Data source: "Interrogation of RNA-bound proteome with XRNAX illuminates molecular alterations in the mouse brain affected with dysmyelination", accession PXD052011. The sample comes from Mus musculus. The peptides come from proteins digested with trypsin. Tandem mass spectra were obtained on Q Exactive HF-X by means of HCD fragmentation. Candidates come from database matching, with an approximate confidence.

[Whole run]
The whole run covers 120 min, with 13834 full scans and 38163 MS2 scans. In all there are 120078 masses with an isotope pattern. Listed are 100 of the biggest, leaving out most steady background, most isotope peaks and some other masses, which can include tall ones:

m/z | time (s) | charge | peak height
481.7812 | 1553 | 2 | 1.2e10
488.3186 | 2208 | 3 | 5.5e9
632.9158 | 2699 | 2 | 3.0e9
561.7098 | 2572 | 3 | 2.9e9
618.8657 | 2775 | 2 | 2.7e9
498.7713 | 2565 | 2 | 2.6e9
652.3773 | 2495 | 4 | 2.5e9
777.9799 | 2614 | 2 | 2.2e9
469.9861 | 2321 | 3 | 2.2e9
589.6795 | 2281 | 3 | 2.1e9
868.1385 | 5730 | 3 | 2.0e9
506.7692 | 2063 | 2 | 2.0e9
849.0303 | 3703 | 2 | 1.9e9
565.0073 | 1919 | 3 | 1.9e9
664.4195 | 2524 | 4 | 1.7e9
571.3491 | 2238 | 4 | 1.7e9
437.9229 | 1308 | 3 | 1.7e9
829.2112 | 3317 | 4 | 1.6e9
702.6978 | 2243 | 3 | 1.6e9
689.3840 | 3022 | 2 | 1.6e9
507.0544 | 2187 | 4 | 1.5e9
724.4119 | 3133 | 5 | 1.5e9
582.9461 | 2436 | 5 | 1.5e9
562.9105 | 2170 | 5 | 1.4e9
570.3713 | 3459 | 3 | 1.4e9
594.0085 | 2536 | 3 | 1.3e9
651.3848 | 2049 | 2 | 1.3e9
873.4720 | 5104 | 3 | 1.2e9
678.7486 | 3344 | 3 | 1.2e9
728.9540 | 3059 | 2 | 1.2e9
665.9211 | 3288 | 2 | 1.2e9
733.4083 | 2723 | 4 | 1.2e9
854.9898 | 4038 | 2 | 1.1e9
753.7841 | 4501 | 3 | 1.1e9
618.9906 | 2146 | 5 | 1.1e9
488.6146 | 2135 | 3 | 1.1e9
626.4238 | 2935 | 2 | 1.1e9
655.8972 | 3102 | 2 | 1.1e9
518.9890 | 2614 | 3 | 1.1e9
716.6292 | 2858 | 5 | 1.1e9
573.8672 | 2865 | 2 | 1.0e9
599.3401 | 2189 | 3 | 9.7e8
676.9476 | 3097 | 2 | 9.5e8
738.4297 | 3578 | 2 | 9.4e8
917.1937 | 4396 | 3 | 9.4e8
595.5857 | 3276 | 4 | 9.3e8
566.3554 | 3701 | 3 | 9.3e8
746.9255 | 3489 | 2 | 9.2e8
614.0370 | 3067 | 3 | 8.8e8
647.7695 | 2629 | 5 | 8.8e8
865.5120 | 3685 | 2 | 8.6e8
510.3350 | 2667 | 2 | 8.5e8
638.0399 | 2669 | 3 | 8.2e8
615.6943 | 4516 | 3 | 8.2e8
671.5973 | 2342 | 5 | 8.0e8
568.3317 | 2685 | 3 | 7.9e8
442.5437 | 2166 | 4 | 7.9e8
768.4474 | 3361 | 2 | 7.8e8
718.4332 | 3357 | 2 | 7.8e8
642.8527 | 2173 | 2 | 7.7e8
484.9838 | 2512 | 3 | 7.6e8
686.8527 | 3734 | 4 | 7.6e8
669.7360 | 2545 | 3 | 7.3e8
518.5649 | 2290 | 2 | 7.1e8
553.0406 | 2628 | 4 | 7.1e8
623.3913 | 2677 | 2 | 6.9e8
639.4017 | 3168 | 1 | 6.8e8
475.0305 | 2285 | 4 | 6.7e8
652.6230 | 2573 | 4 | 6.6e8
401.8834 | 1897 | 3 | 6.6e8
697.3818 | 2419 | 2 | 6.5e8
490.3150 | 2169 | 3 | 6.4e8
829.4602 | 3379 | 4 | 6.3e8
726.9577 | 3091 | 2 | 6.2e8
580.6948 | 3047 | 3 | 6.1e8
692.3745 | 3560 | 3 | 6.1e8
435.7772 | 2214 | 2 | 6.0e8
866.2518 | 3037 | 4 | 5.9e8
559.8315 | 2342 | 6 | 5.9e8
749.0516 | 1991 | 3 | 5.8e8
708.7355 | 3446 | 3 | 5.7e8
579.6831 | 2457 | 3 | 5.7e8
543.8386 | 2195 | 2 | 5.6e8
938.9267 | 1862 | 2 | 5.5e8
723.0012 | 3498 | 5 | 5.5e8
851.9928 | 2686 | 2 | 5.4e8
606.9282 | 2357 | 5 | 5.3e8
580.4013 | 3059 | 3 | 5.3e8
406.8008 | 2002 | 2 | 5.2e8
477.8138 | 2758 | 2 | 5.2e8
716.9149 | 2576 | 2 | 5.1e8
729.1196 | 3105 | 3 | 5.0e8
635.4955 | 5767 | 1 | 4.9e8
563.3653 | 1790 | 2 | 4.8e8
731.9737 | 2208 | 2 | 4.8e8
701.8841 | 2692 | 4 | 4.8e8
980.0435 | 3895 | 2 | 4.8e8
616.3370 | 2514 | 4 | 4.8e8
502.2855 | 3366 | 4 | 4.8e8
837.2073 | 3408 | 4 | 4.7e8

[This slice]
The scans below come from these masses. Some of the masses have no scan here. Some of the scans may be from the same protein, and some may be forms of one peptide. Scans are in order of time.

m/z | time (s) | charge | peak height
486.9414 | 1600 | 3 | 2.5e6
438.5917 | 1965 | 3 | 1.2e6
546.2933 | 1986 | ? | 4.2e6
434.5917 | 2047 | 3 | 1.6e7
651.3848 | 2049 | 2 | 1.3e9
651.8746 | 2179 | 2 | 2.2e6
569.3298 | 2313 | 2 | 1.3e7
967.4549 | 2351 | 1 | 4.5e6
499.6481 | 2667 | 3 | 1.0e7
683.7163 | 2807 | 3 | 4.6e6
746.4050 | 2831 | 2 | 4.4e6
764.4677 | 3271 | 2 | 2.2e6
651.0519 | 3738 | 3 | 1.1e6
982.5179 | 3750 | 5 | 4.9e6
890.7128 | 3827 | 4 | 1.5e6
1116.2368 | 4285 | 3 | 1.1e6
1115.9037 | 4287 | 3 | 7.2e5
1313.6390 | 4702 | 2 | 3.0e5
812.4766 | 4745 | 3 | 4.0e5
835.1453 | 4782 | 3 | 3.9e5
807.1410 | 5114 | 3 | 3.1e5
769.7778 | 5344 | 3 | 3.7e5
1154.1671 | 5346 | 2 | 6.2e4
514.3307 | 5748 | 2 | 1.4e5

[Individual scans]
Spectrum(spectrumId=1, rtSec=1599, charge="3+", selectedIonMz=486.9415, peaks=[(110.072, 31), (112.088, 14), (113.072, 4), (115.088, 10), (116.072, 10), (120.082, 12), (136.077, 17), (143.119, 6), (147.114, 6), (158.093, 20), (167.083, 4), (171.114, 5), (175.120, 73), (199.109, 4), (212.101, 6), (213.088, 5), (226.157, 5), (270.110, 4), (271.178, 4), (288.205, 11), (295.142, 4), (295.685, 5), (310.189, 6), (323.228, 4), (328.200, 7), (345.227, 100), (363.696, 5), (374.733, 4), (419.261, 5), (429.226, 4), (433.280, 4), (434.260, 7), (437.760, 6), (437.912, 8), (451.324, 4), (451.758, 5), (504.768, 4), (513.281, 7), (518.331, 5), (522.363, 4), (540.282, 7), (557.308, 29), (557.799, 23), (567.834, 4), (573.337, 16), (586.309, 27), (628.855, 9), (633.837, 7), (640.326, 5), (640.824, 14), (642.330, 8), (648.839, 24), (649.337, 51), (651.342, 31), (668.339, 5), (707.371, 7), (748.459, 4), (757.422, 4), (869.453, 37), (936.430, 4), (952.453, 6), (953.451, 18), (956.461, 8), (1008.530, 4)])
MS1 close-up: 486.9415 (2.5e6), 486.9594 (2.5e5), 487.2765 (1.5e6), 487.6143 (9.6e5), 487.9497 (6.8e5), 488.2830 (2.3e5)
Rank 1: (tmtpro)-ERPSQPDGLR - 0.75; or something else - 0.25
Assigned peaks: 345.227 [y3], 175.120 [y1], 869.453 [y8], 557.308 [y5], 586.309 [b8 2+], 557.799 [b7 2+], 158.093 [y1-NH3], 573.337 [b2-NH3], 112.088 [Imm-R-NH3], 288.205 [y2], 434.260 [b1], 513.281 [y9 2+], 540.282 [y5-NH3], 328.200 [y3-NH3], 143.119 [internal GL-CO], 295.685 [b2 2+], 213.088 [internal PD], 171.114 [internal GL], 668.339 [y6-NH3], 451.758 [b5 2+], 270.110 [internal PDG], 271.178 [y2-NH3], 1008.530 [y9-NH3], 504.768 [y9-NH3 2+], 757.422 [b4-NH3]

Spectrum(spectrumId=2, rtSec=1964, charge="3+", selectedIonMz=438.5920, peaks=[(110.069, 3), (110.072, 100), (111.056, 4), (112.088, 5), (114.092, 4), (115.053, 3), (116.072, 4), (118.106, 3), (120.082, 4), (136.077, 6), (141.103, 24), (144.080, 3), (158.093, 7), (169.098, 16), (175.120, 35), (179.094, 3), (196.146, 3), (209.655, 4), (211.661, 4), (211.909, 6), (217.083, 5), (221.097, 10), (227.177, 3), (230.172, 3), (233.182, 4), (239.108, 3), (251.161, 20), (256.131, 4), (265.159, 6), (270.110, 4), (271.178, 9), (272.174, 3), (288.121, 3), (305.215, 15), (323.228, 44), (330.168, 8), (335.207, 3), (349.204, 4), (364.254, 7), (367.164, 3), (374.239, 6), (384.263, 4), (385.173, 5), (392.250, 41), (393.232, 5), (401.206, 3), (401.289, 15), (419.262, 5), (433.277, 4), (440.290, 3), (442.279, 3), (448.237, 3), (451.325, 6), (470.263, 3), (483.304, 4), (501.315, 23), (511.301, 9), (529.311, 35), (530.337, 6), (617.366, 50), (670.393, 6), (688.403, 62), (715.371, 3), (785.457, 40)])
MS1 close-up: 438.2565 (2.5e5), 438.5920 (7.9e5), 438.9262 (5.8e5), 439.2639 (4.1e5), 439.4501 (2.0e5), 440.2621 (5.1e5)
Rank 1: (tmtpro)-SHPASELLR - 0.99
Protein: Microtubule-associated protein tau (Mapt, P10637)
Assigned peaks: 110.072 [Imm-H], 688.403 [y6], 617.366 [y5], 392.250 [b1], 785.457 [y7], 175.120 [y1], 529.311 [b2], 141.103 [internal PA-CO], 501.315 [a2], 169.098 [internal PA], 305.215 [intact tag], 401.289 [y3], 511.301 [b2-H2O], 271.178 [y2-NH3], 330.168 [internal SEL], 158.093 [y1-NH3], 364.254 [a1], 265.159 [b2 2+], 530.337 [y4], 670.393 [y6-H2O], 112.088 [Imm-R-NH3], 393.232 [y7 2+], 217.083 [internal SE], 385.173 [internal PASE], 256.131 [internal PAS], 384.263 [y3-NH3], 270.110 [internal ASE-H2O], 349.204 [b4 2+], 401.206 [internal ASEL], 288.121 [internal ASE], 448.237 [b6-H2O 2+], 227.177 [internal LL]

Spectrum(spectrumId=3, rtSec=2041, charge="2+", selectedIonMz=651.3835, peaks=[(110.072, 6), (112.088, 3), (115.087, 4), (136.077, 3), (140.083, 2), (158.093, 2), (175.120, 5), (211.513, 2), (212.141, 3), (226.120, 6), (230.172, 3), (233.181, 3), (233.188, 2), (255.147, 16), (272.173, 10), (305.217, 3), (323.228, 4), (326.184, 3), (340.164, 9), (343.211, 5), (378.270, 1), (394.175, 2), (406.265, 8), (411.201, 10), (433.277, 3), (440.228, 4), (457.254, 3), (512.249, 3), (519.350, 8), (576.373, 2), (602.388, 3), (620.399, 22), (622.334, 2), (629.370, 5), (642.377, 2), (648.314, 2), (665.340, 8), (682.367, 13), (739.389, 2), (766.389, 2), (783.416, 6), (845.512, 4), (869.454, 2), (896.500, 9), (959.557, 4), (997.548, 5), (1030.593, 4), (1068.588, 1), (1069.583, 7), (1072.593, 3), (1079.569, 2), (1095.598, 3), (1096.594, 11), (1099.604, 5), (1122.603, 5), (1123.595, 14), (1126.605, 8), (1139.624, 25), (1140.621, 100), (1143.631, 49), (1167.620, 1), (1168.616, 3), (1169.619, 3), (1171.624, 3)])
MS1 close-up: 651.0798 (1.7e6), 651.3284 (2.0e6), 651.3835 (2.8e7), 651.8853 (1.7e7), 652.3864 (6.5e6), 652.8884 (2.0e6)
Rank 1: (tmtpro)-TITPQNAPR - 0.99
Protein: Bcl-2-associated transcription factor 1 (Bclaf1, Q8K019)
Assigned peaks: 620.399 [b3], 255.147 [y2-NH3], 682.367 [y6], 411.201 [internal PQNA], 272.173 [y2], 340.164 [internal PQN], 896.500 [y8], 519.350 [b2], 406.265 [b1], 665.340 [y6-NH3], 783.416 [y7], 175.120 [y1], 343.211 [y3], 1030.593 [b7], 845.512 [b5], 440.228 [y4-NH3], 959.557 [b6], 305.217 [intact tag], 112.088 [Imm-R-NH3], 326.184 [y3-NH3], 602.388 [b3-H2O], 457.254 [y4], 158.093 [y1-NH3], 642.377 [p-H2O 2+], 766.389 [y7-NH3], 378.270 [a1]

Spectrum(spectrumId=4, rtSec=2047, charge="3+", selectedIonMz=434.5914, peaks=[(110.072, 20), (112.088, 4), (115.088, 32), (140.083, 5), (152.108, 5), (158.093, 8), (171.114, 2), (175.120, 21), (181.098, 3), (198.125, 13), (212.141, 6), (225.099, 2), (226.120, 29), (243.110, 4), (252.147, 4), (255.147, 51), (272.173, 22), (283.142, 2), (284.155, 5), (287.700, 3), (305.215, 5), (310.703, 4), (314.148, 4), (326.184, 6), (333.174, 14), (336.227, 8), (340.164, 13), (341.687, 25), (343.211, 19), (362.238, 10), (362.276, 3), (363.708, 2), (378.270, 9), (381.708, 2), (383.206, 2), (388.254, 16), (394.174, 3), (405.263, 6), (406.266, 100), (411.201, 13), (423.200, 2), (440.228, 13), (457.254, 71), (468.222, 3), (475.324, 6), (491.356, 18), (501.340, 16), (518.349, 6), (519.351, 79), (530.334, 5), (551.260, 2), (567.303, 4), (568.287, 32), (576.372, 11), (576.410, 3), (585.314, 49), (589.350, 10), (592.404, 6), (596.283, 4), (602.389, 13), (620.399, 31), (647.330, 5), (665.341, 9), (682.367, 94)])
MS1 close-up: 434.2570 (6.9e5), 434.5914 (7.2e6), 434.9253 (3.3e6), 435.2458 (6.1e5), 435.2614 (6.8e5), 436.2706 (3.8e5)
The same neutral mass as scan 3, at another charge and at about the same time. Shared peaks include scan 3's b1, b2, b3, y1, y2, y3, y4 and y6.
Rank 1: (tmtpro)-TITPQNAPR - 0.99
Protein: Bcl-2-associated transcription factor 1 (Bclaf1, Q8K019)
Assigned peaks: 406.266 [b1], 682.367 [y6], 519.351 [b2], 457.254 [y4], 255.147 [y2-NH3], 585.314 [y5], 568.287 [y5-NH3], 620.399 [b3], 226.120 [internal PQ], 341.687 [y6 2+], 272.173 [y2], 175.120 [y1], 343.211 [y3], 491.356 [a2], 501.340 [b2-H2O], 333.174 [y6-NH3 2+], 411.201 [internal PQNA], 602.389 [b3-H2O], 440.228 [y4-NH3], 340.164 [internal PQN], 198.125 [internal PQ-CO], 665.341 [y6-NH3], 378.270 [a1], 158.093 [y1-NH3], 592.404 [a3], 326.184 [y3-NH3], 305.215 [intact tag], 243.110 [internal QN], 112.088 [Imm-R-NH3], 314.148 [internal QNA], 383.206 [y7-H2O 2+], 283.142 [internal NAP]

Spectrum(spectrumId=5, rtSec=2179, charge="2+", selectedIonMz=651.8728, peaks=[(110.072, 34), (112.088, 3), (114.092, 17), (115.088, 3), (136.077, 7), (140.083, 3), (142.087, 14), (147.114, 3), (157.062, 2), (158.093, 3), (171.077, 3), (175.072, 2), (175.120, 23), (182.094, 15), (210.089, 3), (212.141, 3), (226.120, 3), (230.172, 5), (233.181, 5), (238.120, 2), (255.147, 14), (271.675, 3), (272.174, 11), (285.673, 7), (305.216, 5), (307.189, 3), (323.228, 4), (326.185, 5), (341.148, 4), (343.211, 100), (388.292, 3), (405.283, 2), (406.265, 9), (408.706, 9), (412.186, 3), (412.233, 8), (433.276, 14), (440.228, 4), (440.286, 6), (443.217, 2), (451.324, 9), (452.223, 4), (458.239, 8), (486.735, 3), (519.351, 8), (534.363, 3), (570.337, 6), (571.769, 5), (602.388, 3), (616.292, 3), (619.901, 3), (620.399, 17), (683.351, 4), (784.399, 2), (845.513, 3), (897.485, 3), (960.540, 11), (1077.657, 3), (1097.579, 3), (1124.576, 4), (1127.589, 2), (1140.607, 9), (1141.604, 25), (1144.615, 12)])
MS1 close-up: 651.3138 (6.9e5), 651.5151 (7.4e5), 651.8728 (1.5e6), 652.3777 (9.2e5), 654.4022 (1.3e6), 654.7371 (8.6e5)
Compared with scan 3, the neutral mass is about 0.98 Da heavier. Shared peaks include that scan's b1, b2, b3, b5, y1, y2 and y3. Shifted by that mass: that scan's b6 to 960.540, y4 to 458.239, y6 to 683.351, y7 to 784.399, y8 to 897.485.
Rank 1: (tmtpro)-TITPQN(deam)APR - 0.99
Protein: Bcl-2-associated transcription factor 1 (Bclaf1, Q8K019)
Assigned peaks: 343.211 [y3], 175.120 [y1], 620.399 [b3], 255.147 [y2-NH3], 960.540 [b6], 272.174 [y2], 406.265 [b1], 458.239 [y4], 519.351 [b2], 326.185 [y3-NH3], 305.216 [intact tag], 440.228 [y4-H2O], 341.148 [internal PQN(deam)], 683.351 [y6], 112.088 [Imm-R-NH3], 158.093 [y1-NH3], 897.485 [y8], 412.186 [internal PQN(deam)A], 226.120 [internal PQ], 845.513 [b5], 602.388 [b3-H2O], 784.399 [y7]

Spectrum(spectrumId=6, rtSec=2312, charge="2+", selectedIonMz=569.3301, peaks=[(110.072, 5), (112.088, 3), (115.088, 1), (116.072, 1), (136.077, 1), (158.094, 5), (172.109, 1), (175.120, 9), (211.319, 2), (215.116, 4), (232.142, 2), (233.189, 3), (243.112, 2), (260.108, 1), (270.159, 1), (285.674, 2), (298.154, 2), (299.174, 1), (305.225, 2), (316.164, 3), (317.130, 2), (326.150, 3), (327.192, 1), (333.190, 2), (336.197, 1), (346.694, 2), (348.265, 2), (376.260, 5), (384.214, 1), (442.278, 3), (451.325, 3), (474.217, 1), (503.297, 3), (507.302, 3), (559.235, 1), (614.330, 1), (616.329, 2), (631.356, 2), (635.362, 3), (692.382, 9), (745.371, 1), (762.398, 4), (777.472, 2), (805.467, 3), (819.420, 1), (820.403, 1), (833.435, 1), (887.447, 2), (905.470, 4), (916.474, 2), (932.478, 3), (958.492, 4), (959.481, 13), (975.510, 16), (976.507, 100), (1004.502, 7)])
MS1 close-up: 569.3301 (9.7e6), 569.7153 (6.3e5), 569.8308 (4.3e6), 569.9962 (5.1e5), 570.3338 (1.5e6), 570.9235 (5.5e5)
Rank 1: (tmtpro)-AMQGLTGR - 0.99
Protein: Splicing factor U2AF 65 kDa subunit (U2af2, P26369)
Assigned peaks: 692.382 [b4], 175.120 [y1], 158.094 [y1-NH3], 762.398 [y7], 215.116 [y2-NH3], 316.164 [y3-NH3], 112.088 [Imm-R-NH3], 503.297 [y5], 805.467 [b5], 232.142 [y2], 317.130 [internal MQG], 333.190 [y3], 777.472 [a5], 631.356 [y6], 614.330 [y6-NH3], 745.371 [y7-NH3], 299.174 [internal QGL]

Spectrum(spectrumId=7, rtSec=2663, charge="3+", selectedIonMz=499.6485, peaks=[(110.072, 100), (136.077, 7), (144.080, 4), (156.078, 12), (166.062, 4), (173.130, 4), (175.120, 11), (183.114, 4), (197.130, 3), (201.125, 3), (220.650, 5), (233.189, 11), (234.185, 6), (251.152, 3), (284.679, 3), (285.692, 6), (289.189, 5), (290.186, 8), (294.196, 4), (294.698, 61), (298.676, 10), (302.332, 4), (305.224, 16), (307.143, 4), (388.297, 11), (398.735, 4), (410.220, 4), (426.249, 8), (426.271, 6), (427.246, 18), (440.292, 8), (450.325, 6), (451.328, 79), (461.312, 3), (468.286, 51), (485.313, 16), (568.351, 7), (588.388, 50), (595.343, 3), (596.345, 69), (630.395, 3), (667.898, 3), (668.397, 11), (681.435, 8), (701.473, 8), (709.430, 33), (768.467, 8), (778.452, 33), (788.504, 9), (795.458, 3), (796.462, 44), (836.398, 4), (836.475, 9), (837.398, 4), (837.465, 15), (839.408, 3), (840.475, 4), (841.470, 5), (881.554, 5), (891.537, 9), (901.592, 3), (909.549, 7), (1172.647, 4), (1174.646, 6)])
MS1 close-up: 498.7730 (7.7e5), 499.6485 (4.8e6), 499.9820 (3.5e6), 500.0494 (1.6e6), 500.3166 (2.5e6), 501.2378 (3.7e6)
Rank 1: (tmtpro)-YQLSIHK(tmtpro) - 0.99
Protein: Sodium/potassium-transporting ATPase subunit alpha-1 (Atp1a1, Q8VDN2)
Assigned peaks: 110.072 [Imm-H], 451.328 [y1], 596.345 [b2], 294.698 [y2 2+], 468.286 [b1], 588.388 [y2], 796.462 [b4], 709.430 [b3], 778.452 [b4-H2O], 788.504 [y4], 891.537 [b5-H2O], 440.292 [a1], 701.473 [y3], 768.467 [a4], 681.435 [a3], 909.549 [b5], 136.077 [Imm-Y], 568.351 [a2], 881.554 [a5], 173.130 [internal LS-CO], 183.114 [internal LS-H2O], 901.592 [y5], 201.125 [internal LS], 251.152 [internal IH]

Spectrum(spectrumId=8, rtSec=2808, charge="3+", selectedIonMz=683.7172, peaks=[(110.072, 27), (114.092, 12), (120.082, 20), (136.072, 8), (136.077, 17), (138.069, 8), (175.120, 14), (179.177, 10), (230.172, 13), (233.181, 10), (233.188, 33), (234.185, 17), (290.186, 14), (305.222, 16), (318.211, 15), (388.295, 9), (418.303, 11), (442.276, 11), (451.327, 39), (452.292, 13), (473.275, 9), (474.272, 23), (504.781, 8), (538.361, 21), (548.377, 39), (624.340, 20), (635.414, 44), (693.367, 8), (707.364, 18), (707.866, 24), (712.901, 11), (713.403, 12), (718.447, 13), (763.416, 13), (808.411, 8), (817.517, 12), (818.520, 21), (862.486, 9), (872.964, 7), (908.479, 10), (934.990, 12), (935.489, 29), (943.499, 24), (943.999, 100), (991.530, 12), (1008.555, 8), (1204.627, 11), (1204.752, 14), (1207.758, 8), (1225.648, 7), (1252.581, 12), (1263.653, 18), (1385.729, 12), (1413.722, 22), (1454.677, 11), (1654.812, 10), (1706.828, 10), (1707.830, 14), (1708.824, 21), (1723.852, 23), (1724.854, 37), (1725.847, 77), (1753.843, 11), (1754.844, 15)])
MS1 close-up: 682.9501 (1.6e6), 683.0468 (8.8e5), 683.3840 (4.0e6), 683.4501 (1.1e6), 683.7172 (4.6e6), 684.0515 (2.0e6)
Rank 1: (tmtpro)-FGDRVEFSGNPSK(tmtpro) at M+1 - 0.99
Protein: Sodium channel regulatory subunit beta-2 (Scn2b, Q56A07)
Assigned peaks: 635.414 [y3], 451.327 [y1], 707.866 [b10 2+ 13C], 1413.722 [b10], 538.361 [y2], 120.082 [Imm-F], 624.340 [b3], 707.364 [b10 2+], 318.211 [y3 2+], 763.416 [b4-NH3], 452.292 [b1], 991.530 [b6-NH3], 1385.729 [a10], 713.403 [y10 2+ 13C], 712.901 [y10 2+], 862.486 [b5-NH3], 1008.555 [b6], 504.781 [b6 2+], 1225.648 [b8-NH3]

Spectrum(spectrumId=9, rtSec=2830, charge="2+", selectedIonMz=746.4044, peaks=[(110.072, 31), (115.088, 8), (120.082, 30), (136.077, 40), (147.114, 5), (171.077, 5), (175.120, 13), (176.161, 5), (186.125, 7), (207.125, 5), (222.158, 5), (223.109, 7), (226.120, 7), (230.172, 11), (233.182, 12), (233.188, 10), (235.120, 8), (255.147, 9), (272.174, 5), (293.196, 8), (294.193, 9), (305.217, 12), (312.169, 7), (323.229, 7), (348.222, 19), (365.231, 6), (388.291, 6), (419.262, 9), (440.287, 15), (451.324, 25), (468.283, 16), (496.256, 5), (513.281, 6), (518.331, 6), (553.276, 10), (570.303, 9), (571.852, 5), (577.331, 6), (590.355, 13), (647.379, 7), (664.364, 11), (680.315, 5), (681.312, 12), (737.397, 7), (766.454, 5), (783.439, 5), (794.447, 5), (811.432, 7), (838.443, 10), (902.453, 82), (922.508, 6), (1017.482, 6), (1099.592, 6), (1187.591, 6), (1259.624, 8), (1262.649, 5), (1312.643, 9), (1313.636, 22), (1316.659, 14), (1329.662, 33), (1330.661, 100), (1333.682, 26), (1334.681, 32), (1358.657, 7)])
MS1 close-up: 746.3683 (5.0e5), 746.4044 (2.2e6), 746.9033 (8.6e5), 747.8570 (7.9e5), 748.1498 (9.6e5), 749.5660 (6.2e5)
Rank 1: (tmtpro)-GLDGFQGPSGPR - 0.99
Protein: Collagen alpha-2(IV) chain (Col4a2, P08122)
Assigned peaks: 902.453 [y9], 120.082 [Imm-F], 175.120 [y1], 590.355 [b3], 305.217 [intact tag], 553.276 [y6-NH3], 255.147 [y2-NH3], 570.303 [y6], 737.397 [p-H2O 2+], 647.379 [b4], 312.169 [y3-NH3], 922.508 [b6], 1017.482 [y10], 513.281 [y5], 794.447 [b5], 272.174 [y2], 496.256 [y5-NH3]

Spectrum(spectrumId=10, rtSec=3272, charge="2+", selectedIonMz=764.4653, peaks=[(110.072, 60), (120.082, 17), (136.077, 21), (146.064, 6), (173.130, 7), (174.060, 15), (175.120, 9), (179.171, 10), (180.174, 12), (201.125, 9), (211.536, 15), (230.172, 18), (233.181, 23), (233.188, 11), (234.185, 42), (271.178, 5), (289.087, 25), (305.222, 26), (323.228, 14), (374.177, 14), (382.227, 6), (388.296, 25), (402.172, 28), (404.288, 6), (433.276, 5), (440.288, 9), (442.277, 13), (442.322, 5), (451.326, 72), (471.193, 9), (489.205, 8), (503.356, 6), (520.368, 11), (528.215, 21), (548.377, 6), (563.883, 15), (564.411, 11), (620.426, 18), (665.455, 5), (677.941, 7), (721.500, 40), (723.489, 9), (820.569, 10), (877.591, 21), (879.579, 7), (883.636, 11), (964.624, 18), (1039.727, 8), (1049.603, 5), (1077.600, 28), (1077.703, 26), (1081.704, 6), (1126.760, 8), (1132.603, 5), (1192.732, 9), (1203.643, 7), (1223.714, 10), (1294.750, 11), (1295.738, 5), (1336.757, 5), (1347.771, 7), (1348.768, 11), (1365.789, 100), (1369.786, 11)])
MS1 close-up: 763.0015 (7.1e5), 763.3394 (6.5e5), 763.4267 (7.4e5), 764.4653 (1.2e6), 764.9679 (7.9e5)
Rank 1: (ac)-MDLSGVK(tmtpro)K(tmtpro) - 0.99
Protein: RNA-binding protein with serine-rich domain 1 (Rnps1, Q99M28)
Assigned peaks: 451.326 [y1], 1077.600 [b7], 402.172 [b3], 289.087 [b2], 528.215 [b5-H2O], 620.426 [y6 2+], 563.883 [y5 2+], 174.060 [b1], 374.177 [a3], 520.368 [y4 2+], 883.636 [y2], 471.193 [b4-H2O], 1126.760 [y5], 489.205 [b4], 1039.727 [y4], 677.941 [y7 2+], 146.064 [a1]

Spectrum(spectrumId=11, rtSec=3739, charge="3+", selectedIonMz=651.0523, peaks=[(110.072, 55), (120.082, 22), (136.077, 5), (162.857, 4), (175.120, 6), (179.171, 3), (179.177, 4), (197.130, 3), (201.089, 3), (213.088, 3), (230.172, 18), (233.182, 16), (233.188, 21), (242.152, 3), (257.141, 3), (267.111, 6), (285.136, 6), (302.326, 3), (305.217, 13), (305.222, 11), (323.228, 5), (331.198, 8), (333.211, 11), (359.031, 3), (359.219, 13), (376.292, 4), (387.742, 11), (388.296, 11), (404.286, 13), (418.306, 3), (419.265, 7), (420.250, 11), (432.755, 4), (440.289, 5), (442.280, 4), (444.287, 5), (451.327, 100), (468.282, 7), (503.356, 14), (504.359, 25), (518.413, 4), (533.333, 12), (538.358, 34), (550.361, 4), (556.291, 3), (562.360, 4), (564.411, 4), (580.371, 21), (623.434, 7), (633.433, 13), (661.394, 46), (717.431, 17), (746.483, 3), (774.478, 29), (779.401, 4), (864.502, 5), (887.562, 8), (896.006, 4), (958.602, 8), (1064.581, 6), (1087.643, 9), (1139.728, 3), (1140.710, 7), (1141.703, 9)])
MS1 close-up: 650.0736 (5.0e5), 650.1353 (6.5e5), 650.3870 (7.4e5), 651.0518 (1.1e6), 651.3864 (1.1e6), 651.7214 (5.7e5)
Rank 1: (tmtpro)-DLQILAEFHEK(tmtpro) - 0.99
Protein: Serine protease inhibitor A3K (Serpina3k, P07759) (or a close relative)
Assigned peaks: 451.327 [y1], 110.072 [Imm-H], 661.394 [b3], 774.478 [b4], 120.082 [Imm-F], 580.371 [y2], 717.431 [y3], 305.217 [intact tag], 359.219 [y3 2+], 533.333 [b2], 420.250 [b1], 1087.643 [b7], 887.562 [b5], 958.602 [b6], 285.136 [internal FH], 1064.581 [y6], 267.111 [internal HE], 864.502 [y4], 562.360 [y2-H2O], 432.755 [y4 2+], 201.089 [internal AE], 746.483 [a4], 242.152 [internal LQ], 257.141 [internal FH-CO]

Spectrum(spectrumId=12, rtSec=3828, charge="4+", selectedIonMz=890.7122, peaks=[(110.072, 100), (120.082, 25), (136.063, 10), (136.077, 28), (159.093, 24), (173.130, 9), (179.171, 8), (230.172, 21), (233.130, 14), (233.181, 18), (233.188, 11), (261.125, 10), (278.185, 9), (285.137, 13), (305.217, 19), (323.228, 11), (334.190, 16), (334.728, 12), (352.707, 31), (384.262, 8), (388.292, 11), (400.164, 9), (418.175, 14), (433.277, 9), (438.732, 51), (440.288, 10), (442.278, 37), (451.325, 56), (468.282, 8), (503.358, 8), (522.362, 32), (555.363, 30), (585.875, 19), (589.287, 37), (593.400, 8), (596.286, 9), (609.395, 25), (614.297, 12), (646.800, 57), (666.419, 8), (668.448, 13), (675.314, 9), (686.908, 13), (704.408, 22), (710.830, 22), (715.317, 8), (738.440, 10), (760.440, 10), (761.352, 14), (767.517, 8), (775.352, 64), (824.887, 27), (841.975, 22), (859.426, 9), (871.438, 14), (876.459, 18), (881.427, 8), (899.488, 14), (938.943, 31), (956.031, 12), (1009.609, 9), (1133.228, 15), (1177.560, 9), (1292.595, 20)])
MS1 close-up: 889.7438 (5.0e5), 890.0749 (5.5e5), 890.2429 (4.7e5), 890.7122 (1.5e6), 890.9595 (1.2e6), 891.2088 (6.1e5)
Rank 1: (tmtpro)-GRADGDWDDQEVLDYFSDK(tmtpro)ESAK(tmtpro) at M+1 - 0.99
Protein: Bcl-2-associated transcription factor 1 (Bclaf1, Q8K019)
Assigned peaks: 775.352 [b11 2+], 646.800 [b9 2+], 451.325 [y1], 438.732 [b6 2+], 589.287 [b8 2+], 522.362 [y2], 352.707 [b4 2+], 938.943 [b14 2+], 136.077 [Imm-Y], 824.887 [b12 2+], 609.395 [y3], 120.082 [Imm-F], 159.093 [Imm-W], 841.975 [y9 2+], 710.830 [b10 2+], 704.408 [b4], 1292.595 [b9], 585.875 [y5 2+], 305.217 [intact tag], 876.459 [b6], 899.488 [y10 2+], 686.908 [y7 2+], 956.031 [y11 2+], 760.440 [y8 2+], 738.440 [y4], 1177.560 [b8], 859.426 [b6-NH3], 881.427 [b13 2+]

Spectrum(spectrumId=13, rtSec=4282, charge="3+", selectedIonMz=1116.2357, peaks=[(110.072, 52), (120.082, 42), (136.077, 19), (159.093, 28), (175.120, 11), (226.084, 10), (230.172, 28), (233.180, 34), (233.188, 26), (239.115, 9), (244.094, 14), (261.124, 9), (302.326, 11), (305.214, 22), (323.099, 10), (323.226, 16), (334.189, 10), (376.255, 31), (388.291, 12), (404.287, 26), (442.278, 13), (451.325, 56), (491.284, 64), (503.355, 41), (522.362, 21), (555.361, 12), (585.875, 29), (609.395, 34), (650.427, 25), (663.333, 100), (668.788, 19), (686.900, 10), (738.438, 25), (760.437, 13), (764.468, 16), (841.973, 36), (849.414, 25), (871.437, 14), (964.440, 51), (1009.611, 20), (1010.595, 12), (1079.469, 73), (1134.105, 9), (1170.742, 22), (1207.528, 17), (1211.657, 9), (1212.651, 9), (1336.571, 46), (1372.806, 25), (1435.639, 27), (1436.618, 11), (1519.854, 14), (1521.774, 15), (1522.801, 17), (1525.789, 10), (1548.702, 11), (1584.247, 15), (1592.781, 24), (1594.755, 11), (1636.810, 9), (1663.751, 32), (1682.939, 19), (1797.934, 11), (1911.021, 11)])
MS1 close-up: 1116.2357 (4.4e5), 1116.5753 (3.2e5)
Rank 1: (tmtpro)-ADGDWDDQEVLDYFSDK(tmtpro)ESAK(tmtpro) at M+1 - 0.99
Protein: Bcl-2-associated transcription factor 1 (Bclaf1, Q8K019)
Assigned peaks: 663.333 [b4], 1079.469 [b7], 491.284 [b2], 451.325 [y1], 964.440 [b6], 1336.571 [b9], 120.082 [Imm-F], 841.973 [y9 2+], 609.395 [y3], 1663.751 [b12], 376.255 [b1], 585.875 [y5 2+], 159.093 [Imm-W], 1435.639 [b10], 1372.806 [y7], 738.438 [y4], 849.414 [b5], 1170.742 [y5], 522.362 [y2], 1682.939 [y9], 136.077 [Imm-Y], 1207.528 [b8], 244.094 [internal DQ], 760.437 [y8 2+], 686.900 [y7 2+], 1134.105 [y14 2+]

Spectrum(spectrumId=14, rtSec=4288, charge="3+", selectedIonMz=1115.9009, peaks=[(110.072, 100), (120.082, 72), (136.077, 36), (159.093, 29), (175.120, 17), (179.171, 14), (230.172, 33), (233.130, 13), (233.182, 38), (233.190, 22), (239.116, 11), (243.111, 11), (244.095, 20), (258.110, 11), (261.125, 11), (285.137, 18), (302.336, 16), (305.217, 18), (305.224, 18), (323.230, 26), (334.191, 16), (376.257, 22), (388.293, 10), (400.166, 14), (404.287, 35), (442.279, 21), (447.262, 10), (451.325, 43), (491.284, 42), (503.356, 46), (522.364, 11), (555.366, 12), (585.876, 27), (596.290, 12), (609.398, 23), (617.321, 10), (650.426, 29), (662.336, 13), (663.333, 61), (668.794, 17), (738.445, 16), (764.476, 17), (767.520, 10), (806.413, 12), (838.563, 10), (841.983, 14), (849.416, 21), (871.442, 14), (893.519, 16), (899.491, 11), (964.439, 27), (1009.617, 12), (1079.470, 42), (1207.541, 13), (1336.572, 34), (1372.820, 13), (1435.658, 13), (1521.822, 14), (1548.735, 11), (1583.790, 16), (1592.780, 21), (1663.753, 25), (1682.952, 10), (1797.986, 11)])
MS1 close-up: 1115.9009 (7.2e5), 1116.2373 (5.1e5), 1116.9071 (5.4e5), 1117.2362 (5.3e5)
Rank 1: (tmtpro)-ADGDWDDQEVLDYFSDK(tmtpro)ESAK(tmtpro) - 0.99
Protein: Bcl-2-associated transcription factor 1 (Bclaf1, Q8K019)
Assigned peaks: 120.082 [Imm-F], 663.333 [b4], 451.325 [y1], 1079.470 [b7], 491.284 [b2], 136.077 [Imm-Y], 1336.572 [b9], 159.093 [Imm-W], 585.876 [y5 2+], 964.439 [b6], 1663.753 [b12], 609.398 [y3], 376.257 [b1], 849.416 [b5], 244.095 [internal DQ], 305.217 [intact tag], 738.445 [y4], 841.983 [y9 2+], 1207.541 [b8], 1435.658 [b10], 1372.820 [y7], 522.364 [y2], 1548.735 [b11], 899.491 [y10 2+], 1797.986 [y10], 258.110 [internal QE], 1682.952 [y9]

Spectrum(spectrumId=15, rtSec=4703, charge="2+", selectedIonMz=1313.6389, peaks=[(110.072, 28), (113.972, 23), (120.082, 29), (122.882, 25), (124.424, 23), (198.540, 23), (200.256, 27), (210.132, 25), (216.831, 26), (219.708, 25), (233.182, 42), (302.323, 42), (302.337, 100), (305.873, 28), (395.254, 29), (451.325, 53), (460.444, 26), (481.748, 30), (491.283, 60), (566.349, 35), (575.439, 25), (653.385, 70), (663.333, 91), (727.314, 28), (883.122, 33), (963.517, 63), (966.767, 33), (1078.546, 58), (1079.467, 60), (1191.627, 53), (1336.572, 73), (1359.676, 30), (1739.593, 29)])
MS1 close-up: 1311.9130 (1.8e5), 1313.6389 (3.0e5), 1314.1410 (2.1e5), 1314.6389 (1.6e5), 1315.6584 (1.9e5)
Against scan 14, the neutral mass is about 719.42 Da lighter. Shared peaks include scan 14's b2, b4, b7, b9 and y1. Shifted by that mass: that scan's y9 to 963.517 (y5 here), y10 to 1078.546 (y6 here).
Rank 1: (tmtpro)-ADGDWDDQEVLDYFSDK(tmtpro) - 0.99
Protein: Bcl-2-associated transcription factor 1 (Bclaf1, Q8K019)
Assigned peaks: 663.333 [b4], 1336.572 [b9], 653.385 [y3], 963.517 [y5], 491.283 [b2], 1079.467 [b7], 1078.546 [y6], 451.325 [y1], 1191.627 [y7], 566.349 [y2], 120.082 [Imm-F]

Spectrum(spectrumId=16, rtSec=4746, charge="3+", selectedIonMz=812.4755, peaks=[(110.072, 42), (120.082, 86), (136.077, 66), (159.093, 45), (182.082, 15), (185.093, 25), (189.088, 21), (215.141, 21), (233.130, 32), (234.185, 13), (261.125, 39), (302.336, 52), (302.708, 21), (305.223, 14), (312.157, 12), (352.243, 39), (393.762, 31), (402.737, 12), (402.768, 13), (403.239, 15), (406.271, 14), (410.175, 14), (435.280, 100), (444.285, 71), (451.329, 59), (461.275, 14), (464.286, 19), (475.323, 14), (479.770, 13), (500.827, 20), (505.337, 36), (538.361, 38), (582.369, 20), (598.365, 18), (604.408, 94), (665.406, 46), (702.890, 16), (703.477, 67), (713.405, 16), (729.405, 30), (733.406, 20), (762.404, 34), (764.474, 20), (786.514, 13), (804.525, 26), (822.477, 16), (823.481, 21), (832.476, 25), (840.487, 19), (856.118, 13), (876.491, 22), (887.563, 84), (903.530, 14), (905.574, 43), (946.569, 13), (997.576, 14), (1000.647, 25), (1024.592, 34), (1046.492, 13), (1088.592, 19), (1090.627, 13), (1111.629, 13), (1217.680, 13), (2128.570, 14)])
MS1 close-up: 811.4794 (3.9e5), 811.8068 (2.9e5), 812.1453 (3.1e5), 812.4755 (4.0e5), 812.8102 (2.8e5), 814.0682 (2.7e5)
Rank 1: (tmtpro)-TVVVTTILESPYVM(ox)MK(tmtpro) - 0.60; or (tmtpro)-TVVVTTILESPYVMM(ox)K(tmtpro) - 0.35
Localization is not certain.
Protein: Glutamate receptor 2 (Gria2, P23819)
Assigned peaks, assuming the first: 604.408 [b3], 887.563 [b6-H2O], 703.477 [b4], 136.077 [Imm-Y], 451.329 [y1], 665.406 [y3-CH4SO], 905.574 [b6], 505.337 [b2], 1024.592 [y6-CH4SO], 729.405 [y3], 804.525 [b5], 1000.647 [b7-H2O], 764.474 [y4-CH4SO], 582.369 [y2], 1088.592 [y6], 406.271 [b1], 786.514 [b5-H2O], 1111.629 [y7-CH4SO]

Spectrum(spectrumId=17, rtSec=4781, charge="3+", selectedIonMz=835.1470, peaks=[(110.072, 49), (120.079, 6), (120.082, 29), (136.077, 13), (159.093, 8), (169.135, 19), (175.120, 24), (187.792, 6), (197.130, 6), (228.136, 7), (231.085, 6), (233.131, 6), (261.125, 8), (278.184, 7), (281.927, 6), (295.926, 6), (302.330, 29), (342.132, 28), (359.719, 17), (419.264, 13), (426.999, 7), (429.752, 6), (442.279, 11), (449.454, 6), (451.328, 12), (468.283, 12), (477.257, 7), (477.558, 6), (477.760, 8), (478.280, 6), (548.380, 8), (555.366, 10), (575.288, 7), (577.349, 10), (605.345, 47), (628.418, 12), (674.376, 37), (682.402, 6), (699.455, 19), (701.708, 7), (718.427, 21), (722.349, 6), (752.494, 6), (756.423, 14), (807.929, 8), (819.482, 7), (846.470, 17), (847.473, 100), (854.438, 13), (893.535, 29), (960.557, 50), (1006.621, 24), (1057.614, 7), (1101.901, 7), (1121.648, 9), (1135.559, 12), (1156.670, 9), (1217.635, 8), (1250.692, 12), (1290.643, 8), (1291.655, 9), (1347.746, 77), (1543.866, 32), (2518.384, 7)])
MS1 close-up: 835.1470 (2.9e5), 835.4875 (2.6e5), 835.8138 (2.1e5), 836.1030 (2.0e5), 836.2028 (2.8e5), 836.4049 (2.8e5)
Rank 1: (tmtpro)-NWIEIPVPEDIGHALVQIR - 0.99
Protein: Contactin-2 (Cntn2, Q61330)
Assigned peaks: 847.473 [b4], 1347.746 [y12], 960.557 [b5], 110.072 [Imm-H], 605.345 [b2], 674.376 [y12 2+], 1543.866 [y14], 893.535 [y8], 342.132 [internal PED], 1006.621 [y9], 175.120 [y1], 718.427 [b3], 169.135 [internal PV-CO], 699.455 [y6], 419.264 [b1], 1250.692 [y11], 628.418 [y5], 577.349 [a2], 1121.648 [y10], 1156.670 [b7], 159.093 [Imm-W], 819.482 [y7-NH3], 1057.614 [b6], 228.136 [internal VQ], 197.130 [internal PV]

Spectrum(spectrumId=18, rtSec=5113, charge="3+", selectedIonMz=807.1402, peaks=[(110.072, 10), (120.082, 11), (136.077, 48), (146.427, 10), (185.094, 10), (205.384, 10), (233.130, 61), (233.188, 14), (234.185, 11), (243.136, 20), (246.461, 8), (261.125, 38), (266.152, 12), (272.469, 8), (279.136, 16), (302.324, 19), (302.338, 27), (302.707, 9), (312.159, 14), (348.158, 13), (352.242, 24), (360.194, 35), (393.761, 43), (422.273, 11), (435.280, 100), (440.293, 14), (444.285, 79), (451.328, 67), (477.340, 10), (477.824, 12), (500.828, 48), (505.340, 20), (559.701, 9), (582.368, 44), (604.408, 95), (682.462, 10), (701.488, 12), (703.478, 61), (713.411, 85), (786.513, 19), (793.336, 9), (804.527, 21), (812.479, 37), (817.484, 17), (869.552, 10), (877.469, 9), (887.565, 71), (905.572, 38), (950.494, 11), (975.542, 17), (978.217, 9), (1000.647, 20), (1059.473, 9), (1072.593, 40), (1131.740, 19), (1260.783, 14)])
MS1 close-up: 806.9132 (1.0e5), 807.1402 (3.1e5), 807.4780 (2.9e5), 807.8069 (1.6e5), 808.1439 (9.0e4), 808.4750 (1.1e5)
Rank 1: (tmtpro)-TVVVTTILESPYVMMK(tmtpro) - 0.99
Protein: Glutamate receptor 2 (Gria2, P23819)
Assigned peaks: 604.408 [b3], 713.411 [y3], 887.565 [b6-H2O], 451.328 [y1], 233.130 [internal PY-CO], 703.478 [b4], 136.077 [Imm-Y], 582.368 [y2], 1072.593 [y6], 261.125 [internal PY], 905.572 [b6], 812.479 [y4], 360.194 [internal PYV], 804.527 [b5], 505.340 [b2], 1000.647 [b7-H2O], 243.136 [internal LE], 1131.740 [b8], 786.513 [b5-H2O], 975.542 [y5], 1260.783 [b9], 348.158 [internal SPY], 477.340 [a2], 185.094 [internal SP]

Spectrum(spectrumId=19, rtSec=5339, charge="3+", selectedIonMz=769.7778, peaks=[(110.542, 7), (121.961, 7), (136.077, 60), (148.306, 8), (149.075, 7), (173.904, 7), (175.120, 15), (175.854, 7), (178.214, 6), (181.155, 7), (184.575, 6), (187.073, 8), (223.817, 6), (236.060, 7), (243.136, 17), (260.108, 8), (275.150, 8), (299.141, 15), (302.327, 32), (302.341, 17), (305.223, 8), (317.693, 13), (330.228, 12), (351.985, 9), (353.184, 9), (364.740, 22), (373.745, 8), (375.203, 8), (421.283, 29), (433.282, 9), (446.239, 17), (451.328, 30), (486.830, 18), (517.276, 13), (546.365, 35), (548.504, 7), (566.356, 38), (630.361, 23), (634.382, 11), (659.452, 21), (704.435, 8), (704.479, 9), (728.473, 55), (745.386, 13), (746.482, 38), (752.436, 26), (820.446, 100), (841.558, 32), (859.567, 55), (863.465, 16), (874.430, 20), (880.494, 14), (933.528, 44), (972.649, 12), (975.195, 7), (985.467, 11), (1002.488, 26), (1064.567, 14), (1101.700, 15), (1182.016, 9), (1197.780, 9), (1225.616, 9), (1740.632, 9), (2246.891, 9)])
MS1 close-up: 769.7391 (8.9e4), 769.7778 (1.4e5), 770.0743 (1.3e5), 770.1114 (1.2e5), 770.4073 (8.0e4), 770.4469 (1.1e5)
Rank 1: (tmtpro)-GALLSLIEYYQWDK(tmtpro) - 0.99
Protein: Glutamate receptor 2 (Gria2, P23819)
Assigned peaks: 136.077 [Imm-Y], 728.473 [b5-H2O], 859.567 [b6], 746.482 [b5], 566.356 [y2], 546.365 [b3], 841.558 [b6-H2O], 451.328 [y1], 752.436 [y3], 659.452 [b4], 863.465 [y4-NH3], 1101.700 [b8], 880.494 [y4], 972.649 [b7], 433.282 [b2]

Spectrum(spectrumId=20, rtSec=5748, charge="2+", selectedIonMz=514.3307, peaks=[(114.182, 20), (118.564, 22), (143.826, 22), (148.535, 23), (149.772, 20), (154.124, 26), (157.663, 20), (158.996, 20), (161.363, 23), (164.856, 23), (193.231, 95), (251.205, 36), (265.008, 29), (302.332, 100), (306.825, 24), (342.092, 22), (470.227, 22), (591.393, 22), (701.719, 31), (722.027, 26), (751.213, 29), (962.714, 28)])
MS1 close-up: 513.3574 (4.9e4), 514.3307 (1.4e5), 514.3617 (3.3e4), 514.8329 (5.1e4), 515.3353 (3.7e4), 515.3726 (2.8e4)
Rank 1: not identified

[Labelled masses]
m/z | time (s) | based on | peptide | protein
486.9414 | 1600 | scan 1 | (tmtpro)-ERPSQPDGLR (uncertain) | -
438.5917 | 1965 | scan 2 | (tmtpro)-SHPASELLR | Mapt
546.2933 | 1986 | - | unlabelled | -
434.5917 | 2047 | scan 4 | (tmtpro)-TITPQNAPR | Bclaf1
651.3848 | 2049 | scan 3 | (tmtpro)-TITPQNAPR | Bclaf1
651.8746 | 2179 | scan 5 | (tmtpro)-TITPQN(deam)APR | Bclaf1
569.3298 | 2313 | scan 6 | (tmtpro)-AMQGLTGR | U2af2
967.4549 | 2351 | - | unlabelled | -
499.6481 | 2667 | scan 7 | (tmtpro)-YQLSIHK(tmtpro) | Atp1a1
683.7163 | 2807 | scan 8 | (tmtpro)-FGDRVEFSGNPSK(tmtpro) at M+1 | Scn2b
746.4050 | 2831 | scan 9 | (tmtpro)-GLDGFQGPSGPR | Col4a2
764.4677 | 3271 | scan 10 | (ac)-MDLSGVK(tmtpro)K(tmtpro) | Rnps1
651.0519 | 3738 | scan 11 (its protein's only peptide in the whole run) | (tmtpro)-DLQILAEFHEK(tmtpro) | Serpina3k (or a close relative) (rests on one peptide)
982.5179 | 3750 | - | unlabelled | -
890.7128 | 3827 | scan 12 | (tmtpro)-GRADGDWDDQEVLDYFSDK(tmtpro)ESAK(tmtpro) at M+1 | Bclaf1
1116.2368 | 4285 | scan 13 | (tmtpro)-ADGDWDDQEVLDYFSDK(tmtpro)ESAK(tmtpro) at M+1 | Bclaf1
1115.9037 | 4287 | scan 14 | (tmtpro)-ADGDWDDQEVLDYFSDK(tmtpro)ESAK(tmtpro) | Bclaf1
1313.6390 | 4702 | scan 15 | (tmtpro)-ADGDWDDQEVLDYFSDK(tmtpro) | Bclaf1
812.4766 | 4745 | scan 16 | (tmtpro)-TVVVTTILESPYVM(ox)MK(tmtpro) (site uncertain) | Gria2
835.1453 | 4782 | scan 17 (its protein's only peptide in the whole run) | (tmtpro)-NWIEIPVPEDIGHALVQIR | Cntn2 (rests on one peptide)
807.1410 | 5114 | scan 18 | (tmtpro)-TVVVTTILESPYVMMK(tmtpro) | Gria2
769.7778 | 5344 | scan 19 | (tmtpro)-GALLSLIEYYQWDK(tmtpro) | Gria2
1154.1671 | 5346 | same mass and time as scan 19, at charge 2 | (tmtpro)-GALLSLIEYYQWDK(tmtpro) | Gria2
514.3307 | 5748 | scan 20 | unlabelled | -

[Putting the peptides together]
- Scans 3, 4, 5, 12, 13, 14 and 15: 4 peptides of Bcl-2-associated transcription factor 1 (Bclaf1, Q8K019). These scans cover residues 303-311 and 367-389 of its 919 residues.
- Scans 16, 18 and 19: 2 peptides of Glutamate receptor 2 (Gria2, P23819). These scans cover residues 134-147 and 415-430 of its 883 residues.